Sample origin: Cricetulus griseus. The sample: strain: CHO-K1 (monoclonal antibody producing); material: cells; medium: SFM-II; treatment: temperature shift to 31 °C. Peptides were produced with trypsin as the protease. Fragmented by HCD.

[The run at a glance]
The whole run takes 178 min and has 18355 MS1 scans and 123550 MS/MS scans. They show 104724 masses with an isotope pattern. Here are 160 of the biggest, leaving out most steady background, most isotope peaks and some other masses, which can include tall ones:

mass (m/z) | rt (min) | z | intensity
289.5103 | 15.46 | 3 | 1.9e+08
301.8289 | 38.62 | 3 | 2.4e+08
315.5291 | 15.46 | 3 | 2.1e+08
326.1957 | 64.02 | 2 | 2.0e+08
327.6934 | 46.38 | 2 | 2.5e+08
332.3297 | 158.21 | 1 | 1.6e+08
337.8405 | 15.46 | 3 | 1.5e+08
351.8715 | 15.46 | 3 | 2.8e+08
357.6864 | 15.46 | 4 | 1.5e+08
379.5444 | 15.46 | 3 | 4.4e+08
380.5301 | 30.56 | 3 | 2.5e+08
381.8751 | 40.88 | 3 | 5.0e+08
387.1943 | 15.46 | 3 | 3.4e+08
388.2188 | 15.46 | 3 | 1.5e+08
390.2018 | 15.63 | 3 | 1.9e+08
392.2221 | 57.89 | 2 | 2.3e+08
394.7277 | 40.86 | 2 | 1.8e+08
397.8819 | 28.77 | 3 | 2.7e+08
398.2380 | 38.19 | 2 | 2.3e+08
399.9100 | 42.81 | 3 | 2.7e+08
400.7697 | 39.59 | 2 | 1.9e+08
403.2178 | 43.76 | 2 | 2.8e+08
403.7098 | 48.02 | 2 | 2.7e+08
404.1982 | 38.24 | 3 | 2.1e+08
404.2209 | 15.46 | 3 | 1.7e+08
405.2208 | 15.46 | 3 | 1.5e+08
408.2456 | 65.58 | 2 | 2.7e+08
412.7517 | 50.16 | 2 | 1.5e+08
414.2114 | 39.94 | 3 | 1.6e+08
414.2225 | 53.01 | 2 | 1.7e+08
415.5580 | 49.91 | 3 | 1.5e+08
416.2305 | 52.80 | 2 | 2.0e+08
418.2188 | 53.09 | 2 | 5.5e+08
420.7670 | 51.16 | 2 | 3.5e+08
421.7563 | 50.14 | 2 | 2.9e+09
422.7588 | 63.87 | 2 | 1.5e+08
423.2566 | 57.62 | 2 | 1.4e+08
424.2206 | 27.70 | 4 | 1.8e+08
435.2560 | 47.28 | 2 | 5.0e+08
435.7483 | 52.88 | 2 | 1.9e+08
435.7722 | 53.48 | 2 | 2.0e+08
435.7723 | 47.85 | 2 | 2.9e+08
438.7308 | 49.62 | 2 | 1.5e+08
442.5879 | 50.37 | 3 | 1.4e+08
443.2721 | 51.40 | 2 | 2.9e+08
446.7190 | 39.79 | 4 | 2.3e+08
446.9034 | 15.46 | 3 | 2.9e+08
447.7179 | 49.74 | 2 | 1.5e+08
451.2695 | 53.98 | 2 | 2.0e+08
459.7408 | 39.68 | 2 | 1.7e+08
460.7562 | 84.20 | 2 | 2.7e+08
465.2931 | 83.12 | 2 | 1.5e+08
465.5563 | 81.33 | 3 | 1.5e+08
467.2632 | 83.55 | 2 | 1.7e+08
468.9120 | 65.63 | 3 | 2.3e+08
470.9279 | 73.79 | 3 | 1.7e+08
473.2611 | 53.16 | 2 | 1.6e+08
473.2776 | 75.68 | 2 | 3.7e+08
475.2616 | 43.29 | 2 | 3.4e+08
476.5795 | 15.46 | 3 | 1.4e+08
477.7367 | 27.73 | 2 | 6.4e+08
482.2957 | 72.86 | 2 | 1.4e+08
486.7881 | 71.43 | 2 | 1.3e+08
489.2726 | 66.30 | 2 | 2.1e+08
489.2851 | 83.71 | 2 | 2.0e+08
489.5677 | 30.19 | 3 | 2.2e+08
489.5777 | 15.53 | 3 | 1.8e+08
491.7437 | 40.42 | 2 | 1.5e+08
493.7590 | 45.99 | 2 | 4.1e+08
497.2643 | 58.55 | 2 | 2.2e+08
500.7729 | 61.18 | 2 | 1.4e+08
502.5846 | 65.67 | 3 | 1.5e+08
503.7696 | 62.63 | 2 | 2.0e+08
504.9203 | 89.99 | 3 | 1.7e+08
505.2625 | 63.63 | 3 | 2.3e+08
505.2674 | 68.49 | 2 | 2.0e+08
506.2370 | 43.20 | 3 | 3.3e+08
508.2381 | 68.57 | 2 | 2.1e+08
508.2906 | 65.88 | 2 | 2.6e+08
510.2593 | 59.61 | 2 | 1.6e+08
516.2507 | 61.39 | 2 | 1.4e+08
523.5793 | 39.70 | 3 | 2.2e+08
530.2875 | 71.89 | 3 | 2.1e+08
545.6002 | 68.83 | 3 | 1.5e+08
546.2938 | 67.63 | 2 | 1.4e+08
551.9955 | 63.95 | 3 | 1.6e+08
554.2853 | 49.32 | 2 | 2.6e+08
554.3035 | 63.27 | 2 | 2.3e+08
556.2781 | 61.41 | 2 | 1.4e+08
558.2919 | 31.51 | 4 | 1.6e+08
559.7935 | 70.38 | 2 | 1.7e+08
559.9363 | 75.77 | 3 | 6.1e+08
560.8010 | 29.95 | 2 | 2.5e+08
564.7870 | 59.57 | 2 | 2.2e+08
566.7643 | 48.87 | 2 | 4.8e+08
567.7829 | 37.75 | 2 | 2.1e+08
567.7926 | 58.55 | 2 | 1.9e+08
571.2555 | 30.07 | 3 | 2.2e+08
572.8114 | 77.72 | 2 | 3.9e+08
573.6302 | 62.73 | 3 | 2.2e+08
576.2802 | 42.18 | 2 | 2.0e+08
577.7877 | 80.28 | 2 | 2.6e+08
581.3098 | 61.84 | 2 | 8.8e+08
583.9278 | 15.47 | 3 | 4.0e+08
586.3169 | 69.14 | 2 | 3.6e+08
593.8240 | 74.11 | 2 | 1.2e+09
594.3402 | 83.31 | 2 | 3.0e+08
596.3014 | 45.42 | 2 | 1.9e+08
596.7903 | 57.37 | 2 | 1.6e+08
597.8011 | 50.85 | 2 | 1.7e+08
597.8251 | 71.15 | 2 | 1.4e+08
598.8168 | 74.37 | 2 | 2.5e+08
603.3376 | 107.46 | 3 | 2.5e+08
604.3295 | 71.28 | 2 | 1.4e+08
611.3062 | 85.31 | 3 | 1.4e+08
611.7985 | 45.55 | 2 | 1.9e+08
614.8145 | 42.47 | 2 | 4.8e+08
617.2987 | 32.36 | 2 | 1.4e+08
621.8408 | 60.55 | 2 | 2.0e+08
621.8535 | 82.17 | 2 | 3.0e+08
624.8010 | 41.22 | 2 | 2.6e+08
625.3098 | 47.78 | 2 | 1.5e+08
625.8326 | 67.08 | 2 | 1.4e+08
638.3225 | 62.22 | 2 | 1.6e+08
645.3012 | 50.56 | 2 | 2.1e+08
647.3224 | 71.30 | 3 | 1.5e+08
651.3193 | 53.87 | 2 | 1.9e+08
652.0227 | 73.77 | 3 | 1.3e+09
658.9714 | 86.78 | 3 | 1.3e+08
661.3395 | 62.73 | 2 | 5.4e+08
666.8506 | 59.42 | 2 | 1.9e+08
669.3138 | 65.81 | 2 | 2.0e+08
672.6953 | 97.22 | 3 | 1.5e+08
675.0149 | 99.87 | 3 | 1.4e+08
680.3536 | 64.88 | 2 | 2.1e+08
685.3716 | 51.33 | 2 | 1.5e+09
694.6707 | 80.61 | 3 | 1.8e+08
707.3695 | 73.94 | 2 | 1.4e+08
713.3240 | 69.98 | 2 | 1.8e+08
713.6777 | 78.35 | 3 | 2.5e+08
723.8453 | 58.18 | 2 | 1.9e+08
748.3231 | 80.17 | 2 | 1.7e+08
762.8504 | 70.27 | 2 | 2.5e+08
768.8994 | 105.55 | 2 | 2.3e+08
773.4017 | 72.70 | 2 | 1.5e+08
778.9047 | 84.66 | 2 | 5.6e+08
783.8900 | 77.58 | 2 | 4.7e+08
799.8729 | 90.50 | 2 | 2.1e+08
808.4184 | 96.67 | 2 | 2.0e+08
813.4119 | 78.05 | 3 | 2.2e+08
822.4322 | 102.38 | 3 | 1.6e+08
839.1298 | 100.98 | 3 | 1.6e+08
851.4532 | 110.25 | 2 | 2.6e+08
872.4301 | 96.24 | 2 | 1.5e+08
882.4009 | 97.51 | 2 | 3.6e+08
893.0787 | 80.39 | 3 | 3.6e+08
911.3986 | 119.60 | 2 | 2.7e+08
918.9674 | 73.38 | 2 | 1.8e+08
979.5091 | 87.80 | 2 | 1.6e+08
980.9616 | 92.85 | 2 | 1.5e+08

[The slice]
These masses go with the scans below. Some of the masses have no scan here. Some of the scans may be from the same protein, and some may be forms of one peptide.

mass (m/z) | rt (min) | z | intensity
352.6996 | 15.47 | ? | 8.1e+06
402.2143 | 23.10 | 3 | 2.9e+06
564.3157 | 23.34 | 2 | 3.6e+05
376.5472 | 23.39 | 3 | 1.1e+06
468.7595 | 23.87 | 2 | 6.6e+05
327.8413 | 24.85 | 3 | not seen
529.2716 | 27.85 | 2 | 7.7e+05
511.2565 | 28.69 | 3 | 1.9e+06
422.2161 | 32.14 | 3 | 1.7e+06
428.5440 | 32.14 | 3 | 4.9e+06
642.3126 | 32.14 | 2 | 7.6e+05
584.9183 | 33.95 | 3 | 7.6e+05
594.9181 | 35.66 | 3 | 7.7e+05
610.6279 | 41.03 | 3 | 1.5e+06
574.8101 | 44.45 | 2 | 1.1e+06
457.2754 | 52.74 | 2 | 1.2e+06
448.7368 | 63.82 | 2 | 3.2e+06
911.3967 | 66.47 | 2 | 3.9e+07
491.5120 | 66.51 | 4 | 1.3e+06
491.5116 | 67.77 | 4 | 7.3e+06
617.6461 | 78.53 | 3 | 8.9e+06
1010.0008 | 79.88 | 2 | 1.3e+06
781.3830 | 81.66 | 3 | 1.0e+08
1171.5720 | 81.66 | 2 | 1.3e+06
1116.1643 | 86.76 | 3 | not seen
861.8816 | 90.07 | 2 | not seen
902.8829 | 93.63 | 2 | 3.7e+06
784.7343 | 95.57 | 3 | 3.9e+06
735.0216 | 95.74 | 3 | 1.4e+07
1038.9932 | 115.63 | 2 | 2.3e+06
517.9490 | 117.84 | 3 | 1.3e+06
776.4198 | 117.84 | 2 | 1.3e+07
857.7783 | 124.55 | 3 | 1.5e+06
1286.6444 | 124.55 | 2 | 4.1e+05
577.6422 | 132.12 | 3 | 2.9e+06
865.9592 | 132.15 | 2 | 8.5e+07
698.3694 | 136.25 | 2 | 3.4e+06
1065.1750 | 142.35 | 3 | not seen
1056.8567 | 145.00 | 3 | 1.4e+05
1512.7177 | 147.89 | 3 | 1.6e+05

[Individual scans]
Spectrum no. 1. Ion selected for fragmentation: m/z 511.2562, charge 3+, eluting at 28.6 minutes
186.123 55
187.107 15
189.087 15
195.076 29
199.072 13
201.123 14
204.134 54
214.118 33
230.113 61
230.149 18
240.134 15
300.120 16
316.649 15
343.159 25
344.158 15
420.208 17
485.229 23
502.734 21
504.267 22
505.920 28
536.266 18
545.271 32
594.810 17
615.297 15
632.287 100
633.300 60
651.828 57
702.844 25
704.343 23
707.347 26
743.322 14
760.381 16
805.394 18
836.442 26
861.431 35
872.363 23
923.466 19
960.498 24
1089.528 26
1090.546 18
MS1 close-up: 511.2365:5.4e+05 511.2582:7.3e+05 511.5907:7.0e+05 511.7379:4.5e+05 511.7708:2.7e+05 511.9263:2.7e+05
Sequence: TQNVEVTKPDTDGK - near certain
Protein: SH3 domain-containing kinase-binding protein 1 (Cd2ap, A0A8C2QK57)
Identified fragments:
* 186.123 = y2-18
* 187.107 = y2-17
* 201.123 = int VT
* 204.134 = y2
* 214.118 = int NV
* 230.113 = b2
* 230.149 = int TK
* 316.649 = y6(2+)
* 343.159 = int NVE
* 344.158 = b3
* 420.208 = y4
* 536.266 = y10-18(2+)
* 545.271 = y10(2+)
* 594.810 = y11(2+)
* 632.287 = y6
* 651.828 = y12(2+)
* 707.347 = y13-17(2+)
* 760.381 = y7
* 861.431 = y8
* 960.498 = y9
* 1089.528 = y10

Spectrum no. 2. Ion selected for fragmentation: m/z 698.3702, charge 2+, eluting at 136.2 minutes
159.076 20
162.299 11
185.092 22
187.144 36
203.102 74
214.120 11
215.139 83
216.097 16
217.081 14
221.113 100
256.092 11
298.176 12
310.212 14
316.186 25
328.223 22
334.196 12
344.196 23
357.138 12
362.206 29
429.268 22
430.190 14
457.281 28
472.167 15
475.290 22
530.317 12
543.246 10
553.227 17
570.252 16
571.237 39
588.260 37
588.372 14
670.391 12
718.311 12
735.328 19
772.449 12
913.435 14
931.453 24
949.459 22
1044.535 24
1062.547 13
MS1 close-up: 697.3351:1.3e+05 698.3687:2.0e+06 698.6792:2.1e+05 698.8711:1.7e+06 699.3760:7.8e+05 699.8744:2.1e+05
Sequence: GTDTNVFITILTT - near certain
Protein: Annexin (Anxa1, G3I5L3)
Identified fragments:
* 159.076 = b2
* 187.144 = int IT-28
* 203.102 = y2-18
* 214.120 = int NV
* 215.139 = int IT
* 216.097 = int TN
* 217.081 = int TD
* 221.113 = y2
* 256.092 = b3-18
* 310.212 = int ITI-18
* 316.186 = y3-18
* 328.223 = int ITI
* 334.196 = y3
* 344.196 = int FIT-18
* 357.138 = b4-18
* 362.206 = int FIT
* 429.268 = y4-18
* 430.190 = int DTNV
* 472.167 = b5-17
* 475.290 = int FITI
* 530.317 = y5-18
* 570.252 = b6-18
* 571.237 = b6-17
* 588.260 = b6
* 735.328 = b7
* 931.453 = b9-18
* 949.459 = b9
* 1044.535 = b10-18
* 1062.547 = b10

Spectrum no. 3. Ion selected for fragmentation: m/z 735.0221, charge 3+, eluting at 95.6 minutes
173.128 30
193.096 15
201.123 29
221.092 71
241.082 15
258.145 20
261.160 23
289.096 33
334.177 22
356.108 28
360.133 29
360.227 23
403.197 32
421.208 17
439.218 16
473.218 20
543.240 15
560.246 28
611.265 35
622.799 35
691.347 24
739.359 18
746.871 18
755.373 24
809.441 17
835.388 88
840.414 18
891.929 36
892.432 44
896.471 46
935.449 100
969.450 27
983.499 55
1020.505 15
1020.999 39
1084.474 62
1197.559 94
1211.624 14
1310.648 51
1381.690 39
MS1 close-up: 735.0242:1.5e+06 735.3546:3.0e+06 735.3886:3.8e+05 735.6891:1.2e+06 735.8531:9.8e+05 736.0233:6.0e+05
Sequence: YGISLC(+57.02)QAILDETKGDYEK - near certain
Protein: Annexin (Anxa1, G3I5L3)
Identified fragments:
* 173.128 = int IS-28
* 193.096 = a2
* 201.123 = int IS
* 221.092 = b2
* 258.145 = y2-18
* 289.096 = int C(+57.02)Q
* 334.177 = b3
* 360.133 = int C(+57.02)QA
* 403.197 = b4-18
* 421.208 = b4
* 439.218 = y3
* 473.218 = int LC(+57.02)QA
* 611.265 = y5
* 691.347 = y12(2+)
* 739.359 = y6
* 755.373 = y13(2+)
* 835.388 = y14(2+)
* 840.414 = y7
* 891.929 = y15(2+)
* 892.432 = y15(2+) 13C
* 935.449 = y16(2+)
* 969.450 = y8
* 1020.505 = y18(2+)
* 1084.474 = y9
* 1197.559 = y10
* 1310.648 = y11
* 1381.690 = y12

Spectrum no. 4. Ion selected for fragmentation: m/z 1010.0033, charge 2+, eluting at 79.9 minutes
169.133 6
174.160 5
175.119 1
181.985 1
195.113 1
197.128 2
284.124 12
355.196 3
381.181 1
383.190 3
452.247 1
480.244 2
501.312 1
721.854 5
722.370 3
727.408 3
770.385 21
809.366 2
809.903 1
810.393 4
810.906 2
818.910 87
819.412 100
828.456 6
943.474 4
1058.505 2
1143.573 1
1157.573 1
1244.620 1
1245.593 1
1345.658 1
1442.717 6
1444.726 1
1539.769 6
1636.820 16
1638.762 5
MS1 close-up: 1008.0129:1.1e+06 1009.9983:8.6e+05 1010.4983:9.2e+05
Sequence: ADPVPPPTSVDDTPEVLNR - near certain
Protein: Phosphatidate cytidylyltransferase (Cds2, A0A8C2MVR9)
Identified fragments:
* 169.133 = int PV-28
* 175.119 = y1
* 195.113 = int PP
* 197.128 = int PV
* 284.124 = b3
* 355.196 = a4
* 383.190 = b4
* 452.247 = a5
* 480.244 = b5
* 501.312 = y4
* 721.854 = y13(2+)
* 727.408 = y6
* 770.385 = y14(2+)
* 809.903 = y15-18(2+)
* 810.393 = y15-17(2+)
* 818.910 = y15(2+)
* 819.412 = y15(2+) 13C
* 828.456 = y7
* 943.474 = y8
* 1058.505 = y9
* 1157.573 = y10
* 1244.620 = y11
* 1345.658 = y12
* 1442.717 = y13
* 1539.769 = y14
* 1636.820 = y15

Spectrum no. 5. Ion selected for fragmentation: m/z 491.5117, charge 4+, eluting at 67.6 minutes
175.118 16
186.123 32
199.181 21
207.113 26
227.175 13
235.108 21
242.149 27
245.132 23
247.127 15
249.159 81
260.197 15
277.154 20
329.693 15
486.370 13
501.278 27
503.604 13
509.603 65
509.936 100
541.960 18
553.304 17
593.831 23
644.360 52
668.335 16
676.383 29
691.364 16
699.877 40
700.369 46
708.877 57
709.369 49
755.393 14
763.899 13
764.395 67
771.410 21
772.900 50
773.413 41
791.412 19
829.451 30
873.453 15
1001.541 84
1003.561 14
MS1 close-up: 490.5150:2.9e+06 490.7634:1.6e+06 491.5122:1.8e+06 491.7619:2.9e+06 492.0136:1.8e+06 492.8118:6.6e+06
Sequence: AAYLQETGKPLDEMLRK - near certain
Protein: Annexin (Anxa1, G3I5L3)
Identified fragments:
* 186.123 = int GK
* 207.113 = int AY-28
* 235.108 = int AY
* 242.149 = int LQ
* 245.132 = int ML
* 249.159 = int YL-28
* 277.154 = int YL
* 329.693 = y5-18(2+)
* 501.278 = y8(2+)
* 553.304 = y14(3+)
* 593.831 = y10(2+)
* 644.360 = y11(2+)
* 676.383 = y5
* 699.877 = y12-18(2+)
* 700.369 = y12-17(2+)
* 708.877 = y12(2+)
* 763.899 = y13-18(2+)
* 764.395 = y13-17(2+)
* 772.900 = y13(2+)
* 791.412 = y6
* 829.451 = y14(2+)
* 1001.541 = y8

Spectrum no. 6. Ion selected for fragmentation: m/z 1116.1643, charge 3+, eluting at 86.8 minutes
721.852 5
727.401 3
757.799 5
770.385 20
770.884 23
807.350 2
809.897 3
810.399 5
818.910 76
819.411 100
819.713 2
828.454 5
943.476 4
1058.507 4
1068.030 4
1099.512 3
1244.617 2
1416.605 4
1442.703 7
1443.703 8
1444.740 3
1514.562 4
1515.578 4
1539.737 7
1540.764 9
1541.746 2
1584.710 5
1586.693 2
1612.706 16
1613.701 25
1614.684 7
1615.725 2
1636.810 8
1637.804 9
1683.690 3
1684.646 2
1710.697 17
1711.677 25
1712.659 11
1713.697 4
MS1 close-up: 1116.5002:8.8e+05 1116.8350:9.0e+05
Sequence: IDGETAS(+79.97)DSESRADPVPPPTSVDDTPEVLNR - long shot / IDGETASDS(+79.97)ESRADPVPPPTSVDDTPEVLNR - long shot / IDGETASDSES(+79.97)RADPVPPPTSVDDTPEVLNR - long shot / IDGET(+79.97)ASDSESRADPVPPPTSVDDTPEVLNR - long shot
Protein: Phosphatidate cytidylyltransferase (Cds2, A0A8C2MVR9)
Identified fragments, assuming the first:
* 721.852 = y13(2+)
* 727.401 = y6
* 770.385 = y14(2+)
* 770.884 = y14(2+) 13C
* 809.897 = y15-18(2+)
* 810.399 = y15-17(2+)
* 818.910 = y15(2+)
* 819.411 = y15(2+) 13C
* 828.454 = y7
* 943.476 = y8
* 1058.507 = y9
* 1244.617 = y11
* 1416.605 = b14-98
* 1442.703 = y13
* 1443.703 = y13 13C
* 1514.562 = b14
* 1515.578 = b14 13C
* 1539.737 = y14
* 1586.693 = b30(2+)
* 1612.706 = b16-98
* 1613.701 = b16-98 13C
* 1636.810 = y15
* 1637.804 = y15 13C
* 1710.697 = b16

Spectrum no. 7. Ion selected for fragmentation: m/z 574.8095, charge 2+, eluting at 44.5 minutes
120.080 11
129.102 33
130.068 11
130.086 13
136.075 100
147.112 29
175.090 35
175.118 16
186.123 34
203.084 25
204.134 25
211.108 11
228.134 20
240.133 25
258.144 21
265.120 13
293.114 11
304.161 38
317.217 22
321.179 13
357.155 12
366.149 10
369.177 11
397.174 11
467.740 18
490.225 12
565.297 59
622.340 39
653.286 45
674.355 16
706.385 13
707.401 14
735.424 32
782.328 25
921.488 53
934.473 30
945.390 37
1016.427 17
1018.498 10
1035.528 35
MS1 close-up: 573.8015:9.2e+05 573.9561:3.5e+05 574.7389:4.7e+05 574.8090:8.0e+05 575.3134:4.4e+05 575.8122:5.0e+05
Sequence: INGEISTISSK - near certain
Protein: SH3 domain-containing kinase-binding protein 1 (Cd2ap, A0A8C2QK57)
Identified fragments:
* 129.102 = y1-18
* 130.086 = y1-17
* 147.112 = y1
* 211.108 = b2-17
* 228.134 = b2
* 321.179 = y3
* 397.174 = b4-17
* 622.340 = y6
* 735.424 = y7
* 921.488 = y9
* 1018.498 = y10-17
* 1035.528 = y10

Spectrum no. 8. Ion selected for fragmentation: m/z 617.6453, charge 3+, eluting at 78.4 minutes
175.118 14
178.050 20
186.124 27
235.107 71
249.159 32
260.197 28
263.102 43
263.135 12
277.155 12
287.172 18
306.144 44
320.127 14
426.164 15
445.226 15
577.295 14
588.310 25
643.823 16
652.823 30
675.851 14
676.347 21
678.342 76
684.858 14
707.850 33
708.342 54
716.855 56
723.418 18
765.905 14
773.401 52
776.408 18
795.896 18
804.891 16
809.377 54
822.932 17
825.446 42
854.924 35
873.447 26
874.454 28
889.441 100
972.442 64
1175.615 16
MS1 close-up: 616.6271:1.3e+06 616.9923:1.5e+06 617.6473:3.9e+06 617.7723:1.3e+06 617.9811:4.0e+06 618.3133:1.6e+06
Compared with scan 5, this peptide measures about 112.10 Da lighter. Moved by the same mass, divided by the ion's charge: scan 5's y8 to 889.441 (y7 here), y8(2+) to 445.226 (y7(2+) here), y11(2+) to 588.310 (y10(2+) here), y12(2+) to 652.823 (y11(2+) here), y13(2+) to 716.855 (y12(2+) here).
Sequence: AAYLQETGKPLDEM(+15.99)LR - very likely
Protein: Annexin (Anxa1, G3I5L3)
Identified fragments:
* 175.118 = y1
* 287.172 = int TGK
* 306.144 = b3
* 445.226 = y7(2+)
* 588.310 = y10(2+)
* 643.823 = y11-18(2+)
* 652.823 = y11(2+)
* 684.858 = y12-64(2+)
* 707.850 = y12-18(2+)
* 708.342 = y12-17(2+)
* 716.855 = y12(2+)
* 773.401 = y13(2+)
* 822.932 = y14-64(2+)
* 825.446 = y7-64
* 854.924 = y14(2+)
* 889.441 = y7
* 1175.615 = y10
Probably co-isolated: DFYMTDSISR/2 at m/z 617.77, with b2 263.102, b3 426.164, y5 577.295, y6 678.342, y7 809.377, y8 972.442

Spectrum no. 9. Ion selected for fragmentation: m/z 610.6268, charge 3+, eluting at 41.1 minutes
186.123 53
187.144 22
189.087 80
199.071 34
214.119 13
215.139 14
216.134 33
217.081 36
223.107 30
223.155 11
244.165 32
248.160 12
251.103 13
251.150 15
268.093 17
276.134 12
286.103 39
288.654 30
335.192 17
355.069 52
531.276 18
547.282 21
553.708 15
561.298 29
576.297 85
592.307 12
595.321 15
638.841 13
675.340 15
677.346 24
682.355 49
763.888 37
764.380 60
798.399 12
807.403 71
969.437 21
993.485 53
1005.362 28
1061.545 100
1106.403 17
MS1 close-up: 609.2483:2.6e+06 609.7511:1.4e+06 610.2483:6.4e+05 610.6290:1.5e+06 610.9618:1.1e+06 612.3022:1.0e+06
Sequence: DTSYSSKPSLSTPSSASK - near certain
Protein: SH3 domain-containing kinase-binding protein 1 (Cd2ap, A0A8C2QK57)
Identified fragments:
* 189.087 = a2
* 199.071 = b2-18
* 216.134 = y2-18
* 217.081 = b2
* 223.107 = int SY-28
* 251.103 = int SY
* 286.103 = b3-18
* 288.654 = y6(2+)
* 531.276 = y11(2+)
* 576.297 = y6
* 595.321 = y12(2+)
* 638.841 = y13(2+)
* 677.346 = y7
* 682.355 = y14(2+)
* 763.888 = y15(2+)
* 764.380 = y8
* 798.399 = y16-18(2+)
* 807.403 = y16(2+)
* 1061.545 = y11

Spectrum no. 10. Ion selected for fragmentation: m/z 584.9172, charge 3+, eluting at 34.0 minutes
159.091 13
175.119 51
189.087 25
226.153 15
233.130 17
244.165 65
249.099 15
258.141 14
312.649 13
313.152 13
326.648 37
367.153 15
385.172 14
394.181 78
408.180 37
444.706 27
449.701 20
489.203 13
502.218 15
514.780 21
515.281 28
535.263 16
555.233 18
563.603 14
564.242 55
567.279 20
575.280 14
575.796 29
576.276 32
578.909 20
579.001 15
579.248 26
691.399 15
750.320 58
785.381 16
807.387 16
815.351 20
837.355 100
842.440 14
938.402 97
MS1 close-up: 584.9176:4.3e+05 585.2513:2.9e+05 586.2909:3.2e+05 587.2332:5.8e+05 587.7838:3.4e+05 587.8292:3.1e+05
Sequence: HKC(+57.02)EPYTSWC(+57.02)QEK - near certain
Protein: MICOS complex subunit (Apoo, A0A9J7K228)
Identified fragments:
* 159.091 = immonium W
* 189.087 = int TS
* 258.141 = y2-18
* 326.648 = b5(2+)
* 367.153 = y5-17(2+)
* 408.180 = b6(2+)
* 449.701 = b7-18(2+)
* 502.218 = b8(2+)
* 555.233 = b4
* 564.242 = y4
* 578.909 = precursor-18(3+)
* 579.248 = precursor-17(3+)
* 750.320 = y5
* 815.351 = b6
* 837.355 = y6
* 938.402 = y7

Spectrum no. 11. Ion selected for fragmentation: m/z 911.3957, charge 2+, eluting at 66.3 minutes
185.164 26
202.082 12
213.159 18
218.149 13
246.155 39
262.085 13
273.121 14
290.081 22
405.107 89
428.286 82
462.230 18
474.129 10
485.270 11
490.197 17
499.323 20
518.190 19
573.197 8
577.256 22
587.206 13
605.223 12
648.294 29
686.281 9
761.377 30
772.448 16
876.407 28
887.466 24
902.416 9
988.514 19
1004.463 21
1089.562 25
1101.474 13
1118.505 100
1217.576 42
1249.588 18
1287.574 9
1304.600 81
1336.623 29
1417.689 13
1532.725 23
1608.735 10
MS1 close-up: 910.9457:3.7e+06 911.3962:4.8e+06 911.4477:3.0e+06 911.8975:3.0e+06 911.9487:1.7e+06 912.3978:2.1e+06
Sequence: C(+57.02)EDLSVNQDLADTDAR - near certain
Protein: Annexin (Anxa1, G3I5L3)
Identified fragments:
* 246.155 = y2
* 262.085 = a2
* 290.081 = b2
* 405.107 = b3
* 462.230 = y4
* 490.197 = a4
* 518.190 = b4
* 577.256 = y5
* 587.206 = b5-18
* 605.223 = b5
* 648.294 = y6
* 686.281 = b6-18
* 761.377 = y7
* 876.407 = y8
* 1004.463 = y9
* 1101.474 = y10-17
* 1118.505 = y10
* 1217.576 = y11
* 1287.574 = y12-17
* 1304.600 = y12
* 1417.689 = y13
* 1532.725 = y14
Probably co-isolated: IVSNASC(+57.02)TTDC(+57.02)LAPLAK/2 at m/z 910.95, with b2 213.159, y2 218.149, y4 428.286, b5 485.270, y5 499.323, y8 887.466, y9 988.514, y10 1089.562, y11 1249.588, y12 1336.623, y15 1608.735

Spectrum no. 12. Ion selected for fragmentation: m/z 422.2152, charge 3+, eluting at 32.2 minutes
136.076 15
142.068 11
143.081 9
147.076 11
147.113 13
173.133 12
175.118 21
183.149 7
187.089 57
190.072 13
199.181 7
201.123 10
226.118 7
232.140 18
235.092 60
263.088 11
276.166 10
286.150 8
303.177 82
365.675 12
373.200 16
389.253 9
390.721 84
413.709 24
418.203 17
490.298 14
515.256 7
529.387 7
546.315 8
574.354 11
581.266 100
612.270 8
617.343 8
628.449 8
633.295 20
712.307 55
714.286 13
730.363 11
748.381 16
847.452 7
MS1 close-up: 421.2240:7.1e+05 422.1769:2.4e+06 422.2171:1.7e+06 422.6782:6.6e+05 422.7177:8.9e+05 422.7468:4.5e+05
Sequence: SSDKVEETLTR - very likely
Protein: ATP-dependent RNA helicase DDX50 (Ddx50, A0A8C2MQ86)
Identified fragments:
* 147.076 = a2
* 175.118 = y1
* 276.166 = y2
* 389.253 = y3
* 490.298 = y4
* 748.381 = y6
* 847.452 = y7

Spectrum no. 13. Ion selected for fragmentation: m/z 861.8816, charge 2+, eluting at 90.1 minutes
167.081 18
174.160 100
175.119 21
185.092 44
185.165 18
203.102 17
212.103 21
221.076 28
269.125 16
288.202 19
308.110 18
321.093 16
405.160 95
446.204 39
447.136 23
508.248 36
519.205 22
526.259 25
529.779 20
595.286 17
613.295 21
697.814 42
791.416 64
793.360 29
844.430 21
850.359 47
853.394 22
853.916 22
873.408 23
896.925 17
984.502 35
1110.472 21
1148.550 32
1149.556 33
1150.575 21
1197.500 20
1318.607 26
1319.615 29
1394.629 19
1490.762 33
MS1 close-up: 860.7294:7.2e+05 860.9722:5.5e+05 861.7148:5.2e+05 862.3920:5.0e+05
Sequence: GGPGSAVSPYPSFNPSSD - near certain
Protein: Annexin (Anxa1, G3I5L3)
Identified fragments:
* 212.103 = b3
* 221.076 = y2
* 269.125 = b4
* 308.110 = y3
* 405.160 = y4
* 446.204 = int PSFN
* 508.248 = b7-18
* 519.205 = y5
* 526.259 = b7
* 595.286 = b8-18
* 613.295 = b8
* 850.359 = y8
* 873.408 = b10
* 1110.472 = y10
* 1197.500 = y11
* 1318.607 = b14
* 1319.615 = b14 13C

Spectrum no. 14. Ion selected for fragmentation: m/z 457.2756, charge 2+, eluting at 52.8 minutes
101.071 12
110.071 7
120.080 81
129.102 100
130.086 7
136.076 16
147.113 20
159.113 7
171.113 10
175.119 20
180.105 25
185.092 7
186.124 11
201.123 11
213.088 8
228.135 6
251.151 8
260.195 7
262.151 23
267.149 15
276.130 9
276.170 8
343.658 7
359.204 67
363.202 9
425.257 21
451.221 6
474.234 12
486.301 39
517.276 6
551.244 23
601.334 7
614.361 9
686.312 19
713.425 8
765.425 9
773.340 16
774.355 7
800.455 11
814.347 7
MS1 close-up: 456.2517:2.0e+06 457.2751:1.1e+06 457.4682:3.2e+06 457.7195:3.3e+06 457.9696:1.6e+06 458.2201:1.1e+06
Sequence: LSVQPLTR - near certain
Protein: Thymocyte nuclear protein 1 (Thyn1, G3GTV8)
Identified fragments:
* 101.071 = immonium Q
* 175.119 = y1
* 201.123 = b2
* 276.170 = y2
* 486.301 = y4
* 614.361 = y5
* 713.425 = y6
* 800.455 = y7
Probably co-isolated: SGKYDLDFKSPDDPSR/4 at m/z 457.47, with y2 262.151, y3 359.204, b5 551.244, y6 686.312, y7 773.340

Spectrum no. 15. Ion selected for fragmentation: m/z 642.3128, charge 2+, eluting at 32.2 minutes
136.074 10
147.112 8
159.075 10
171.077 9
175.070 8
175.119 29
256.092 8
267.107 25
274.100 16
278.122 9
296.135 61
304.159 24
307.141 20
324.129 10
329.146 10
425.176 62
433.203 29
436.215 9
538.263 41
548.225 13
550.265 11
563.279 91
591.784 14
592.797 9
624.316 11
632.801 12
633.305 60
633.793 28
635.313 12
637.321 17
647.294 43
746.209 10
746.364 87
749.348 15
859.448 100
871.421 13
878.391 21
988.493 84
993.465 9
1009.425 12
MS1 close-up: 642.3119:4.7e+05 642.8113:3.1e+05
Sequence: TGHEIVVDEER - near certain
Protein: Large ribosomal subunit protein uL1m (LOC100760353, A0A9J7EZS7)
Identified fragments:
* 159.075 = b2
* 175.119 = y1
* 267.107 = int HE
* 278.122 = b3-18
* 296.135 = b3
* 304.159 = y2
* 324.129 = int GHE
* 425.176 = b4
* 433.203 = y3
* 538.263 = b5
* 548.225 = y4
* 563.279 = y9(2+)
* 591.784 = y10(2+)
* 633.305 = precursor-18(2+)
* 633.793 = precursor-17(2+)
* 637.321 = b6
* 647.294 = y5
* 746.364 = y6
* 859.448 = y7
* 988.493 = y8

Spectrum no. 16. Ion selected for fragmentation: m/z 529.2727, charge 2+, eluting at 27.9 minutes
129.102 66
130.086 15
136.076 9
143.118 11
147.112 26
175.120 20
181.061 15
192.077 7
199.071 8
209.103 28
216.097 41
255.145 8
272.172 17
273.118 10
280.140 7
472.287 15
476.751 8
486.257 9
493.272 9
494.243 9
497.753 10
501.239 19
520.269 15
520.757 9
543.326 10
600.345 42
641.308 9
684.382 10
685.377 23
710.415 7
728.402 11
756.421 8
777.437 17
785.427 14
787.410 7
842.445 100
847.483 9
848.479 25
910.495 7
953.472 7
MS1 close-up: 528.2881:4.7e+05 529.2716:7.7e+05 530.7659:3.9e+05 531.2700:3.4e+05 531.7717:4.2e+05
Sequence: SQGGQGASLPR - near certain
Protein: ATP-dependent RNA helicase DDX54 (Ddx54, A0A9J7FYM8)
Identified fragments:
* 175.120 = y1
* 199.071 = b2-17
* 216.097 = b2
* 255.145 = y2-17
* 272.172 = y2
* 273.118 = b3
* 472.287 = y4
* 476.751 = y10-18(2+)
* 520.269 = precursor-18(2+)
* 520.757 = precursor-17(2+)
* 543.326 = y5
* 600.345 = y6
* 728.402 = y7
* 785.427 = y8
* 842.445 = y9
* 953.472 = y10-17

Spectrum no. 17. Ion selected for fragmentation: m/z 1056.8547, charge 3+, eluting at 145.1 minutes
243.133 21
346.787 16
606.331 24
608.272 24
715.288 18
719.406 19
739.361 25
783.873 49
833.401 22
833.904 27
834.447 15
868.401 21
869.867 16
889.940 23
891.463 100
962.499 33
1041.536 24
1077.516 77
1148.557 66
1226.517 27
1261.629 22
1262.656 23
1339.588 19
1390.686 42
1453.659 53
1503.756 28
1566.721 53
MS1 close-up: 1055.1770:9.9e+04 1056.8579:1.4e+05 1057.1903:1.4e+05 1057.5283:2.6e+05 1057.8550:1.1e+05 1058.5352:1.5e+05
Sequence: YLDSFIEDNELNIVLELADAGDLSQMIK - near certain
Protein: a variant or close relative of NEK6-subfamily protein kinase (Nek7, A0A9J7G443)
Identified fragments:
* 243.133 = int IE
* 606.331 = y5
* 608.272 = b5-18
* 719.406 = y6
* 739.361 = b6
* 834.447 = y7
* 868.401 = b7
* 891.463 = y8
* 962.499 = y9
* 1077.516 = y10
* 1148.557 = y11
* 1226.517 = b10
* 1261.629 = y12
* 1339.588 = b11
* 1390.686 = y13
* 1453.659 = b12
* 1503.756 = y14
* 1566.721 = b13

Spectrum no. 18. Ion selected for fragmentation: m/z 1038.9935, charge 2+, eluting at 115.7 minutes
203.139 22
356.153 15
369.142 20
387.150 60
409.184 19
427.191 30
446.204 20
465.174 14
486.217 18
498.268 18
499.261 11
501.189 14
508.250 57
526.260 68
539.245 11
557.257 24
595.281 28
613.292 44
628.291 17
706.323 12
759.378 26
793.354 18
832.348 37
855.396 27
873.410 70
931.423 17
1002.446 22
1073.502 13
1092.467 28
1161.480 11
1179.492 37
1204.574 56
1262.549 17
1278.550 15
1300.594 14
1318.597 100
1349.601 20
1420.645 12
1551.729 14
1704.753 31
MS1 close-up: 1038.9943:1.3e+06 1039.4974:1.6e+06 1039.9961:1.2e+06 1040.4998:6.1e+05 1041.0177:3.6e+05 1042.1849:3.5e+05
Against scan 13, this peptide measures about 354.22 Da heavier. Recurring here: scan 13's b7, b8, b10 and b14. Shifted by that mass: scan 13's y4 to 759.378 (y8 here), y11 to 1551.729 (y15 here).
Sequence: GGPGSAVSPYPSFNPSSDVAAL - very likely
Protein: Annexin (Anxa1, G3I5L3)
Identified fragments:
* 203.139 = y2
* 356.153 = b5
* 387.150 = int PSSD
* 409.184 = b6-18
* 427.191 = b6
* 446.204 = int PSFN
* 486.217 = int PSSDV
* 498.268 = a7
* 508.250 = b7-18
* 526.260 = b7
* 557.257 = int PSSDVA
* 595.281 = b8-18
* 613.292 = b8
* 759.378 = y8
* 855.396 = b10-18
* 873.410 = b10
* 1204.574 = b13
* 1300.594 = b14-18
* 1318.597 = b14
* 1551.729 = y15
* 1704.753 = b18

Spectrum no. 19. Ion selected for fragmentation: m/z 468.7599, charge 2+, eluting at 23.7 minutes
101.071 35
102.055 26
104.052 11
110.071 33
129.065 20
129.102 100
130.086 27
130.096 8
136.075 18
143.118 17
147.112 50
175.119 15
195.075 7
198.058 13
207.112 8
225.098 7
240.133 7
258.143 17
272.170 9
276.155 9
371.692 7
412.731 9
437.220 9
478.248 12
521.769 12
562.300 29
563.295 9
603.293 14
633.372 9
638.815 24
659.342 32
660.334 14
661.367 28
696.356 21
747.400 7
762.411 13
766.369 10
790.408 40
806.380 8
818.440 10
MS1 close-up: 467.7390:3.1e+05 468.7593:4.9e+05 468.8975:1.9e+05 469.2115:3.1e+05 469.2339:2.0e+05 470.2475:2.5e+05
Sequence: RIYEVEK - toss-up
Protein: Large ribosomal subunit protein uL1m (LOC100760353, A0A9J7EZS7), if the peptide is right
Identified fragments:
* 102.055 = immonium E
* 129.102 = y1-18
* 130.086 = y1-17
* 136.075 = immonium Y
* 147.112 = y1
* 258.143 = y2-18
* 276.155 = y2
* 562.300 = b4
* 633.372 = a5
* 661.367 = b5
* 762.411 = y6-18
* 790.408 = b6

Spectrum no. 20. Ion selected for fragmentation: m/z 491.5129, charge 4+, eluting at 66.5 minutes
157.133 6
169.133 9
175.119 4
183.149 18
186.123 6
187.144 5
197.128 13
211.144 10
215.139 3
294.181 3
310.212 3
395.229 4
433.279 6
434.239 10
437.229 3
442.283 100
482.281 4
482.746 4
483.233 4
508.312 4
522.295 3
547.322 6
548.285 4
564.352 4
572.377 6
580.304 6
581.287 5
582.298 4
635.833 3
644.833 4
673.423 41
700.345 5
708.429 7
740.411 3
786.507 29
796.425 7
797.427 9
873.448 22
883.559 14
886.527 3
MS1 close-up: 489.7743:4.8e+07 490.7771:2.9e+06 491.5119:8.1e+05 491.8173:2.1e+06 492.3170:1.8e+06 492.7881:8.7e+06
Sequence: KAAYLQETGKPLDEMLR - very likely
Protein: Annexin (Anxa1, G3I5L3)
Identified fragments:
* 175.119 = y1
* 434.239 = b4
* 437.229 = y7(2+)
* 547.322 = b5
* 548.285 = y4
* 580.304 = y10(2+)
* 644.833 = y11(2+)
* 700.345 = y12-17(2+)
* 873.448 = y7

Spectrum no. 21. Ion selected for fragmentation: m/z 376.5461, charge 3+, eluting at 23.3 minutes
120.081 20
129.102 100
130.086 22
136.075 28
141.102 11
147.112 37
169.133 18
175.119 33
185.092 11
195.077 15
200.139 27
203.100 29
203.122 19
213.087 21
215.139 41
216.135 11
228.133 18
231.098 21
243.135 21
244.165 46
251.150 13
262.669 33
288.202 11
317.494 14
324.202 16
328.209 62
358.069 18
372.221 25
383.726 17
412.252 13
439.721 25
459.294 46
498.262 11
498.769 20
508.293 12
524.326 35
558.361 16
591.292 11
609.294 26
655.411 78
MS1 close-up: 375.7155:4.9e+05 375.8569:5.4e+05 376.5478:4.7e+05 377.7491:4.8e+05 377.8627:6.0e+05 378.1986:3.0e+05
Sequence: IETEPVSKPK - near certain
Protein: SH3 domain-containing kinase-binding protein 1 (Cd2ap, A0A8C2QK57)
Identified fragments:
* 129.102 = y1-18
* 130.086 = y1-17
* 147.112 = y1
* 215.139 = a2
* 243.135 = b2
* 244.165 = y2
* 328.209 = y6(2+)
* 383.726 = y7-18(2+)
* 412.252 = int PVSK
* 459.294 = y4
* 498.769 = y9-18(2+)
* 558.361 = y5
* 655.411 = y6

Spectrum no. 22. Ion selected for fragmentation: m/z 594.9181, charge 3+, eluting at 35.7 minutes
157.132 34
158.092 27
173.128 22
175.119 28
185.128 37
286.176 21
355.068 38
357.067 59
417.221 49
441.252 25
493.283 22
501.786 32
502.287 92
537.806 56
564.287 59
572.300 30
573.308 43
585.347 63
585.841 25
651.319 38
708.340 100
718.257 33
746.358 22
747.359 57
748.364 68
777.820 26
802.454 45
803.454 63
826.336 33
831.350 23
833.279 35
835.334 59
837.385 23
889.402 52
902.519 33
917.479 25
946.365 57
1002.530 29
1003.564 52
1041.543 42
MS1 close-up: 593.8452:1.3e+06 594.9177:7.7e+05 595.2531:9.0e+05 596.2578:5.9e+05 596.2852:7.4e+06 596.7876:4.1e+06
Sequence: IDDRDSEDEGSFNQR - near certain
Protein: ATP-dependent RNA helicase DDX54 (Ddx54, A0A9J7FYM8)
Identified fragments:
* 158.092 = y1-17
* 175.119 = y1
* 417.221 = y3
* 564.287 = y4
* 651.319 = y5
* 708.340 = y6
* 777.820 = y13(2+)
* 826.336 = y14-18(2+)
* 831.350 = b7
* 835.334 = y14(2+)
* 837.385 = y7
* 946.365 = b8

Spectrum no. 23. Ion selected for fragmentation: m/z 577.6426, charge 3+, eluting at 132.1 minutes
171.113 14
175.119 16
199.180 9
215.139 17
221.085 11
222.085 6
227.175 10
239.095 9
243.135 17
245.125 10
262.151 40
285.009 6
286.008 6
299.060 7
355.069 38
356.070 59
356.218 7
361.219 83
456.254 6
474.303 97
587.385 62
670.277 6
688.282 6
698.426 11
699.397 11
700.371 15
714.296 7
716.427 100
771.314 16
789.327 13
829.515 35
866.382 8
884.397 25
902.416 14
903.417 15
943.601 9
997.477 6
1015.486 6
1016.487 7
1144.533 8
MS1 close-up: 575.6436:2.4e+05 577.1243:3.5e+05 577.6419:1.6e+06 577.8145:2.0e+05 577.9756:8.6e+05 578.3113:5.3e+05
Sequence: GLGTDEDTLIEILVSR - near certain
Protein: Annexin (Anxa1, G3I5L3)
Identified fragments:
* 171.113 = b2
* 175.119 = y1
* 199.180 = int LI-28
* 215.139 = int TL
* 227.175 = int LI
* 243.135 = int IE
* 245.125 = y2-17
* 262.151 = y2
* 356.218 = int LIE
* 361.219 = y3
* 474.303 = y4
* 587.385 = y5
* 688.282 = b7
* 698.426 = y6-18
* 699.397 = y6-17
* 716.427 = y6
* 771.314 = b8-18
* 789.327 = b8
* 829.515 = y7
* 884.397 = b9-18
* 902.416 = b9
* 903.417 = b9 13C
* 997.477 = b10-18
* 1015.486 = b10
* 1016.487 = b10 13C
* 1144.533 = b11

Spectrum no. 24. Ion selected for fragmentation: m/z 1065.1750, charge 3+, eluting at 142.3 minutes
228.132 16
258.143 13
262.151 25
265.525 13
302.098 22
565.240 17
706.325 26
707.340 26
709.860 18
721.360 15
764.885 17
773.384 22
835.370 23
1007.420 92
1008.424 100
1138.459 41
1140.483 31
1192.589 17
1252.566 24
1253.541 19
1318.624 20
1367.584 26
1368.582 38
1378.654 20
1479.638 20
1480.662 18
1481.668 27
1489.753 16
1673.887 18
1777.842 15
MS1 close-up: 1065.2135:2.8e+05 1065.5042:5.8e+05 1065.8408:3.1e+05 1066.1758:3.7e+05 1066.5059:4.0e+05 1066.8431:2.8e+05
Sequence: GLSIGGTAGAFEQQVAGAVLDLMGDEAQNMSR - very likely
Protein: ATP-dependent RNA helicase DDX54 (Ddx54, A0A9J7FYM8)
Identified fragments:
* 228.132 = int IGG
* 258.143 = b3
* 262.151 = y2
* 302.098 = int GDE
* 706.325 = y6
* 835.370 = y7
* 1007.420 = y9
* 1008.424 = y9 13C
* 1138.459 = y10
* 1479.638 = y13
* 1777.842 = y17

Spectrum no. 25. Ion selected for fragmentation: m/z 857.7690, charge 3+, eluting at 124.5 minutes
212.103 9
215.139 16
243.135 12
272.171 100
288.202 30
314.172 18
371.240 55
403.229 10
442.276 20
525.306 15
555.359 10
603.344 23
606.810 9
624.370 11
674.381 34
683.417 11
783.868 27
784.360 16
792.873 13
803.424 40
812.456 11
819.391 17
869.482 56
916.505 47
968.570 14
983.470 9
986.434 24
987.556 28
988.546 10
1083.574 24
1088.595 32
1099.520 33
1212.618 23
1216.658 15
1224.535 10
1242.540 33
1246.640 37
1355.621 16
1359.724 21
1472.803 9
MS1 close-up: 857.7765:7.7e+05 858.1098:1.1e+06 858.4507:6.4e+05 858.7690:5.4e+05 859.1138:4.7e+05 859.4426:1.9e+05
Sequence: VPQTVVDDEDSGLQTALEASLDLR - very likely
Protein: ATP-dependent RNA helicase DDX54 (Ddx54, A0A9J7FYM8)
Identified fragments:
* 288.202 = y2
* 403.229 = y3
* 525.306 = b5
* 603.344 = y5
* 624.370 = b6
* 674.381 = y6
* 803.424 = y7
* 916.505 = y8
* 983.470 = b9
* 987.556 = y9
* 1088.595 = y10
* 1216.658 = y11
* 1224.535 = b12-18
* 1242.540 = b12
* 1355.621 = b13
Probably co-isolated: EIAVGDSEGQIIIYDVGEQIAVPR/3 at m/z 857.78, with b2 243.135, y2 272.171, b3 314.172, y3 371.240, y4 442.276, y5 555.359, y6 683.417, y7 812.456, y8 869.482, y10 1083.574, b11 1099.520, y11 1246.640, y12 1359.724, y13 1472.803

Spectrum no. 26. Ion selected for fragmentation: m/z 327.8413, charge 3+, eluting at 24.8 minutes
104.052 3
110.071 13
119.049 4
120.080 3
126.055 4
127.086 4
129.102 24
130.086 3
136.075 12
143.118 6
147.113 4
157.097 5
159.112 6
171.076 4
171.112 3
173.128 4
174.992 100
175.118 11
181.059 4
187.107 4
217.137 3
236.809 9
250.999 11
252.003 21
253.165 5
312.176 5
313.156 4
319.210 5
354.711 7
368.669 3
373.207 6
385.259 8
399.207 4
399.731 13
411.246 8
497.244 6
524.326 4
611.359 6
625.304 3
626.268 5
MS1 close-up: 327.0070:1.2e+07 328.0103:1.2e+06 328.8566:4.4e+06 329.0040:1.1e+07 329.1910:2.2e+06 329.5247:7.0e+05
Sequence: VGISPDTHR - near certain
Protein: DnaJ homolog subfamily C member 14 (Dnajc14, G3HRL2)
Identified fragments:
* 110.071 = immonium H
* 129.102 = a2
* 157.097 = b2
* 175.118 = y1
* 312.176 = y2
* 313.156 = y5(2+)
* 625.304 = y5

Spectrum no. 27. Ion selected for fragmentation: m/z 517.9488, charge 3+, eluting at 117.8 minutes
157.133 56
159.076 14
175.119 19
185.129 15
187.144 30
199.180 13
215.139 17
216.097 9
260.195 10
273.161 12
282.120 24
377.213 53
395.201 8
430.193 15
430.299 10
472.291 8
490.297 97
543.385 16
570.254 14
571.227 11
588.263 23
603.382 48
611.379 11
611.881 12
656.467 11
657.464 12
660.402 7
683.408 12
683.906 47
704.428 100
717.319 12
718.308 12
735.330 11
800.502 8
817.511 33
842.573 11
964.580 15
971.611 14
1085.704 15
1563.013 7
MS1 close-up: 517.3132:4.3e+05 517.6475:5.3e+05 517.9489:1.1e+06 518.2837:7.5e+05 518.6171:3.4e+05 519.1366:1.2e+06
Relative to scan 2, the neutral mass is about 156.10 Da heavier. Shared peaks include that scan's b2, b6 and b7. Shifted by that mass: scan 2's y2 to 377.213 (y3 here), y3 to 490.297 (y4 here).
Sequence: GTDTNVFITILTTR - near certain
Protein: Annexin (Anxa1, G3I5L3)
Identified fragments:
* 159.076 = b2
* 175.119 = y1
* 187.144 = int IT-28
* 215.139 = int IT
* 216.097 = int TN
* 377.213 = y3
* 430.193 = int DTNV
* 472.291 = y4-18
* 490.297 = y4
* 570.254 = b6-18
* 588.263 = b6
* 603.382 = y5
* 704.428 = y6
* 717.319 = b7-18
* 718.308 = b7-17
* 735.330 = b7
* 817.511 = y7
* 964.580 = y8

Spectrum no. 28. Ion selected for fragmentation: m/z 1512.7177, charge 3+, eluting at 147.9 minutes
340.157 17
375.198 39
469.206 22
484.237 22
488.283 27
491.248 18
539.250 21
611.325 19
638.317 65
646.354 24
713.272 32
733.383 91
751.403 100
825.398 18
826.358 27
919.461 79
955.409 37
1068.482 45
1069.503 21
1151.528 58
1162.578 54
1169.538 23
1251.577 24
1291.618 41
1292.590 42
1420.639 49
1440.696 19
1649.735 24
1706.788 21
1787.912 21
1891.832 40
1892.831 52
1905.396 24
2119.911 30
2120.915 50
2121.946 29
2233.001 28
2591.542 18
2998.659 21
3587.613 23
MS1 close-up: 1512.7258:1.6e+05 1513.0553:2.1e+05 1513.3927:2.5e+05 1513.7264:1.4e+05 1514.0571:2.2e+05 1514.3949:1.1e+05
Sequence: VLFDYIPQNEDELELTVGDIIDINEEVEEGWWSGTLNNK - very likely
Protein: SH3 domain-containing kinase-binding protein 1 (Cd2ap, A0A8C2QK57)
Identified fragments:
* 375.198 = y3
* 469.206 = int PQNE
* 488.283 = y4
* 539.250 = int LFDY
* 638.317 = b5
* 646.354 = y6
* 713.272 = int PQNEDE
* 733.383 = y7
* 751.403 = b6
* 919.461 = y8
* 1162.578 = y10
* 1291.618 = y11
* 1420.639 = y12
* 1891.832 = y16
* 1892.831 = y16 13C
* 2233.001 = y19

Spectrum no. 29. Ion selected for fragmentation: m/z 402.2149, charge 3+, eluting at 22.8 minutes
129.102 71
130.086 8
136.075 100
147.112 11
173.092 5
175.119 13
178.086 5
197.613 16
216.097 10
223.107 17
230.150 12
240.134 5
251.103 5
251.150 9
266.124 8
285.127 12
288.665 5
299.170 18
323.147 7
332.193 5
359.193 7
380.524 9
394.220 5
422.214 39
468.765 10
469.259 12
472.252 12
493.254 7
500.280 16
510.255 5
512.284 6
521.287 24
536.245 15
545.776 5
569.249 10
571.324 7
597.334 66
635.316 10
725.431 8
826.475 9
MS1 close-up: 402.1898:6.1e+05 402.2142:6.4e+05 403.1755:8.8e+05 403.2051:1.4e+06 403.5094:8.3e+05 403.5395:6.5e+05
Sequence: YSQTKPPVER - near certain
Protein: MICOS complex subunit (Apoo, A0A9J7K228)
Identified fragments:
* 136.075 = immonium Y
* 175.119 = y1
* 216.097 = int SQ
* 223.107 = a2
* 230.150 = int TK
* 251.103 = b2
* 299.170 = y5(2+)
* 468.765 = y8-18(2+)
* 469.259 = y8-17(2+)
* 500.280 = y4
* 512.284 = y9-18(2+)
* 521.287 = y9(2+)
* 597.334 = y5
* 725.431 = y6
* 826.475 = y7

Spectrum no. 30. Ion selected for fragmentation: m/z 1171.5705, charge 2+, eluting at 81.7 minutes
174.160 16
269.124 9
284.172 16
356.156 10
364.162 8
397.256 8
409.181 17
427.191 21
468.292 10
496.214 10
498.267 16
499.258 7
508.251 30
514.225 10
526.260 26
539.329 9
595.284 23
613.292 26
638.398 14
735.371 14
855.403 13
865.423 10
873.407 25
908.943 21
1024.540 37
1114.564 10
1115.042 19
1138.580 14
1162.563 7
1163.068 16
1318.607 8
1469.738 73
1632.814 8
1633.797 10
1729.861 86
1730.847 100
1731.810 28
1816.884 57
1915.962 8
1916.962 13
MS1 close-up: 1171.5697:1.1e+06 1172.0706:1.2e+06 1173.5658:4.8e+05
Compared with scan 18, the neutral mass is about 265.15 Da heavier. Recurring here: scan 18's b5, b6, b7, b8, b10 and b14. Shifted by that mass: scan 18's y2 to 468.292 (y4 here), y8 to 1024.540 (y10 here), y15 to 1816.884 (y17 here).
Sequence: GGPGSAVSPYPSFNPSSDVAALHK - near certain
Protein: Annexin (Anxa1, G3I5L3)
Identified fragments:
* 269.124 = b4
* 284.172 = y2
* 356.156 = b5
* 397.256 = y3
* 409.181 = b6-18
* 427.191 = b6
* 468.292 = y4
* 498.267 = a7
* 508.251 = b7-18
* 526.260 = b7
* 539.329 = y5
* 595.284 = b8-18
* 613.292 = b8
* 638.398 = y6
* 735.371 = y14(2+)
* 855.403 = b10-18
* 865.423 = y16(2+)
* 873.407 = b10
* 908.943 = y17(2+)
* 1024.540 = y10
* 1138.580 = y11
* 1162.563 = precursor-18(2+)
* 1163.068 = precursor-17(2+)
* 1318.607 = b14
* 1469.738 = y14
* 1632.814 = y15
* 1729.861 = y16
* 1816.884 = y17
* 1915.962 = y18
* 1916.962 = y18 13C

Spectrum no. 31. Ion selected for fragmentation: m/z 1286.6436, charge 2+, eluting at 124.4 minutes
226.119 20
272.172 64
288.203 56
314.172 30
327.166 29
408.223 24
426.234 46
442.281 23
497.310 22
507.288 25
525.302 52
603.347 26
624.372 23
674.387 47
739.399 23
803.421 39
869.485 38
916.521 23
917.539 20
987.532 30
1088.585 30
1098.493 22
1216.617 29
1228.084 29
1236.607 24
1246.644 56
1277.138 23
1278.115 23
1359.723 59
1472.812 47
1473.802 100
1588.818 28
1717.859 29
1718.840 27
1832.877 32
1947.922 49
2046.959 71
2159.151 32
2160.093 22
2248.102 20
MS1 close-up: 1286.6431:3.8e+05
Sequence: VPQTVVDDEDSGLQTALEASLDLR as its M+1 isotope - near certain
Protein: ATP-dependent RNA helicase DDX54 (Ddx54, A0A9J7FYM8)
Identified fragments:
* 226.119 = int PQ
* 288.203 = y2
* 314.172 = int VVD
* 327.166 = int PQT
* 408.223 = b4-18
* 426.234 = b4
* 497.310 = a5
* 507.288 = b5-18
* 525.302 = b5
* 603.347 = y5
* 624.372 = b6
* 674.387 = y6
* 739.399 = b7
* 803.421 = y7
* 916.521 = y8
* 987.532 = y9
* 1088.585 = y10
* 1098.493 = b10
* 1228.084 = y23-17(2+)
* 1236.607 = y23(2+)
* 1277.138 = precursor-18(2+)
* 1473.802 = y14
* 1588.818 = y15
* 1717.859 = y16
* 1832.877 = y17
* 1947.922 = y18
* 2046.959 = y19

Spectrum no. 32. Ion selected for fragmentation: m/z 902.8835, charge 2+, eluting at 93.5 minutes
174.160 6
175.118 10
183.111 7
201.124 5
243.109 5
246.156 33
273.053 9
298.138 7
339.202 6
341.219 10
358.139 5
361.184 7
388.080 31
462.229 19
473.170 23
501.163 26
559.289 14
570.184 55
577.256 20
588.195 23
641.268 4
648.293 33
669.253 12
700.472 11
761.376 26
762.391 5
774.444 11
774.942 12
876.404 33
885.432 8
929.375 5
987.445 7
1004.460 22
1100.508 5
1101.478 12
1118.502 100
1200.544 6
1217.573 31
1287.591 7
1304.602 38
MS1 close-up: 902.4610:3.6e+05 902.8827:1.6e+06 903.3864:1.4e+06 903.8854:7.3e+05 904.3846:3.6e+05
Against scan 11, this peptide measures about 17.02 Da lighter. Shared peaks include that scan's y5, y6, y7, y8, y9, y10, y11 and y12. Moved by the same mass: that scan's b2 to 273.053, b3 to 388.080, b4 to 501.163, b5 to 588.195.
Sequence: C(+39.99)EDLSVNQDLADTDAR - likely
Protein: Annexin (Anxa1, G3I5L3), if the peptide is right
Identified fragments:
* 175.118 = y1
* 183.111 = int LS-18
* 201.124 = int LS
* 243.109 = int NQ
* 246.156 = y2
* 273.053 = b2
* 361.184 = y3
* 388.080 = b3
* 462.229 = y4
* 473.170 = a4
* 501.163 = b4
* 570.184 = b5-18
* 577.256 = y5
* 588.195 = b5
* 648.293 = y6
* 669.253 = b6-18
* 761.376 = y7
* 876.404 = y8
* 1004.460 = y9
* 1101.478 = y10-17
* 1118.502 = y10
* 1200.544 = y11-17
* 1217.573 = y11
* 1304.602 = y12

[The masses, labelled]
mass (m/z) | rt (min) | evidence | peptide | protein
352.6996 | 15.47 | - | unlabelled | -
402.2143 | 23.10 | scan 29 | YSQTKPPVER | Apoo
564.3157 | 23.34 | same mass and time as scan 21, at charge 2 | IETEPVSKPK | Cd2ap
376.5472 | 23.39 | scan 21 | IETEPVSKPK | Cd2ap
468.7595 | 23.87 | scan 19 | RIYEVEK (only a guess) | Large ribosomal subunit protein uL1m (A0A9J7EZS7), if the peptide is right
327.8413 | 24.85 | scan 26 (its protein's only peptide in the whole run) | VGISPDTHR | Dnajc14 (rests on one peptide)
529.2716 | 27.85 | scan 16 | SQGGQGASLPR | Ddx54
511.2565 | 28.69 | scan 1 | TQNVEVTKPDTDGK | Cd2ap
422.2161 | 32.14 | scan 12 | SSDKVEETLTR | Ddx50
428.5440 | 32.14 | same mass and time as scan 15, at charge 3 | TGHEIVVDEER | Large ribosomal subunit protein uL1m (A0A9J7EZS7)
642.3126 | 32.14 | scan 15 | TGHEIVVDEER | Large ribosomal subunit protein uL1m (A0A9J7EZS7)
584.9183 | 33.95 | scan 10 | HKC(+57.02)EPYTSWC(+57.02)QEK | Apoo
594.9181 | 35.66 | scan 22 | IDDRDSEDEGSFNQR | Ddx54
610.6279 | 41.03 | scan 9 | DTSYSSKPSLSTPSSASK | Cd2ap
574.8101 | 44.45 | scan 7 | INGEISTISSK | Cd2ap
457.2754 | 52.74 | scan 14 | LSVQPLTR | Thyn1
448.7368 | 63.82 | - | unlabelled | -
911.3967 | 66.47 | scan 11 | C(+57.02)EDLSVNQDLADTDAR | Anxa1
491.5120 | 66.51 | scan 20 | KAAYLQETGKPLDEMLR | Anxa1
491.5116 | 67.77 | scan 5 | AAYLQETGKPLDEMLRK | Anxa1
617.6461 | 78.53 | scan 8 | AAYLQETGKPLDEM(+15.99)LR | Anxa1
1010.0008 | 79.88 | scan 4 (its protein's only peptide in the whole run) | ADPVPPPTSVDDTPEVLNR | Cds2 (rests on one peptide)
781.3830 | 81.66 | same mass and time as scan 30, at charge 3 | GGPGSAVSPYPSFNPSSDVAALHK | Anxa1
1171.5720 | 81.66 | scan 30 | GGPGSAVSPYPSFNPSSDVAALHK | Anxa1
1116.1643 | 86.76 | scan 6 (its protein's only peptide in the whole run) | IDGETAS(+79.97)DSESRADPVPPPTSVDDTPEVLNR (site uncertain) | Cds2 (rests on one peptide)
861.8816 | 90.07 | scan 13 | GGPGSAVSPYPSFNPSSD | Anxa1
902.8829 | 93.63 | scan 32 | C(+39.99)EDLSVNQDLADTDAR (uncertain) | Anxa1, if the peptide is right
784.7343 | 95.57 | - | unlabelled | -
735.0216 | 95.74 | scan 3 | YGISLC(+57.02)QAILDETKGDYEK | Anxa1
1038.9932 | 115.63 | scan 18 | GGPGSAVSPYPSFNPSSDVAAL | Anxa1
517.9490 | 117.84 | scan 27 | GTDTNVFITILTTR | Anxa1
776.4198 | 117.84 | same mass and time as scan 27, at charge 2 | GTDTNVFITILTTR | Anxa1
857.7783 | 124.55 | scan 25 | VPQTVVDDEDSGLQTALEASLDLR | Ddx54
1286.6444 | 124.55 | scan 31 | VPQTVVDDEDSGLQTALEASLDLR as its M+1 isotope | Ddx54
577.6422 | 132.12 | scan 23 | GLGTDEDTLIEILVSR | Anxa1
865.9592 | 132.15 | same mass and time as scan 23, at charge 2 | GLGTDEDTLIEILVSR | Anxa1
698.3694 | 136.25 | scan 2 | GTDTNVFITILTT | Anxa1
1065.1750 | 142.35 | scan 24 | GLSIGGTAGAFEQQVAGAVLDLMGDEAQNMSR | Ddx54
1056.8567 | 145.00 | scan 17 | YLDSFIEDNELNIVLELADAGDLSQMIK | a variant or close relative of Nek7
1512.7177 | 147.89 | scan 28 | VLFDYIPQNEDELELTVGDIIDINEEVEEGWWSGTLNNK | Cd2ap

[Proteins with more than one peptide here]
- Scans 1, 7, 9, 21 and 28: 5 peptides of SH3 domain-containing kinase-binding protein 1 (Cd2ap, A0A8C2QK57). These scans cover residues 115-153, 254-267, 426-446 and 538-555 of its 637 residues.
- Scans 2, 3, 5, 8, 11, 13, 18, 20, 23, 27 and 30: 11 peptides of Annexin (Anxa1, G3I5L3). These scans cover residues 30-53, 81-98, 129-144, 189-204, 215-228 and 319-337 of its 346 residues. Scan 32 may belong here too.
- Scans 4 and 6: 2 peptides of Phosphatidate cytidylyltransferase (Cds2, A0A8C2MVR9). These scans cover residues 26-56 of its 444 residues.
- Scans 10 and 29: 2 peptides of MICOS complex subunit (Apoo, A0A9J7K228). These scans cover residues 114-136 of its 243 residues.
- Scans 16, 22, 24, 25 and 31: 4 peptides of ATP-dependent RNA helicase DDX54 (Ddx54, A0A9J7FYM8). These scans cover residues 482-505, 686-717, 769-783 and 796-806 of its 877 residues.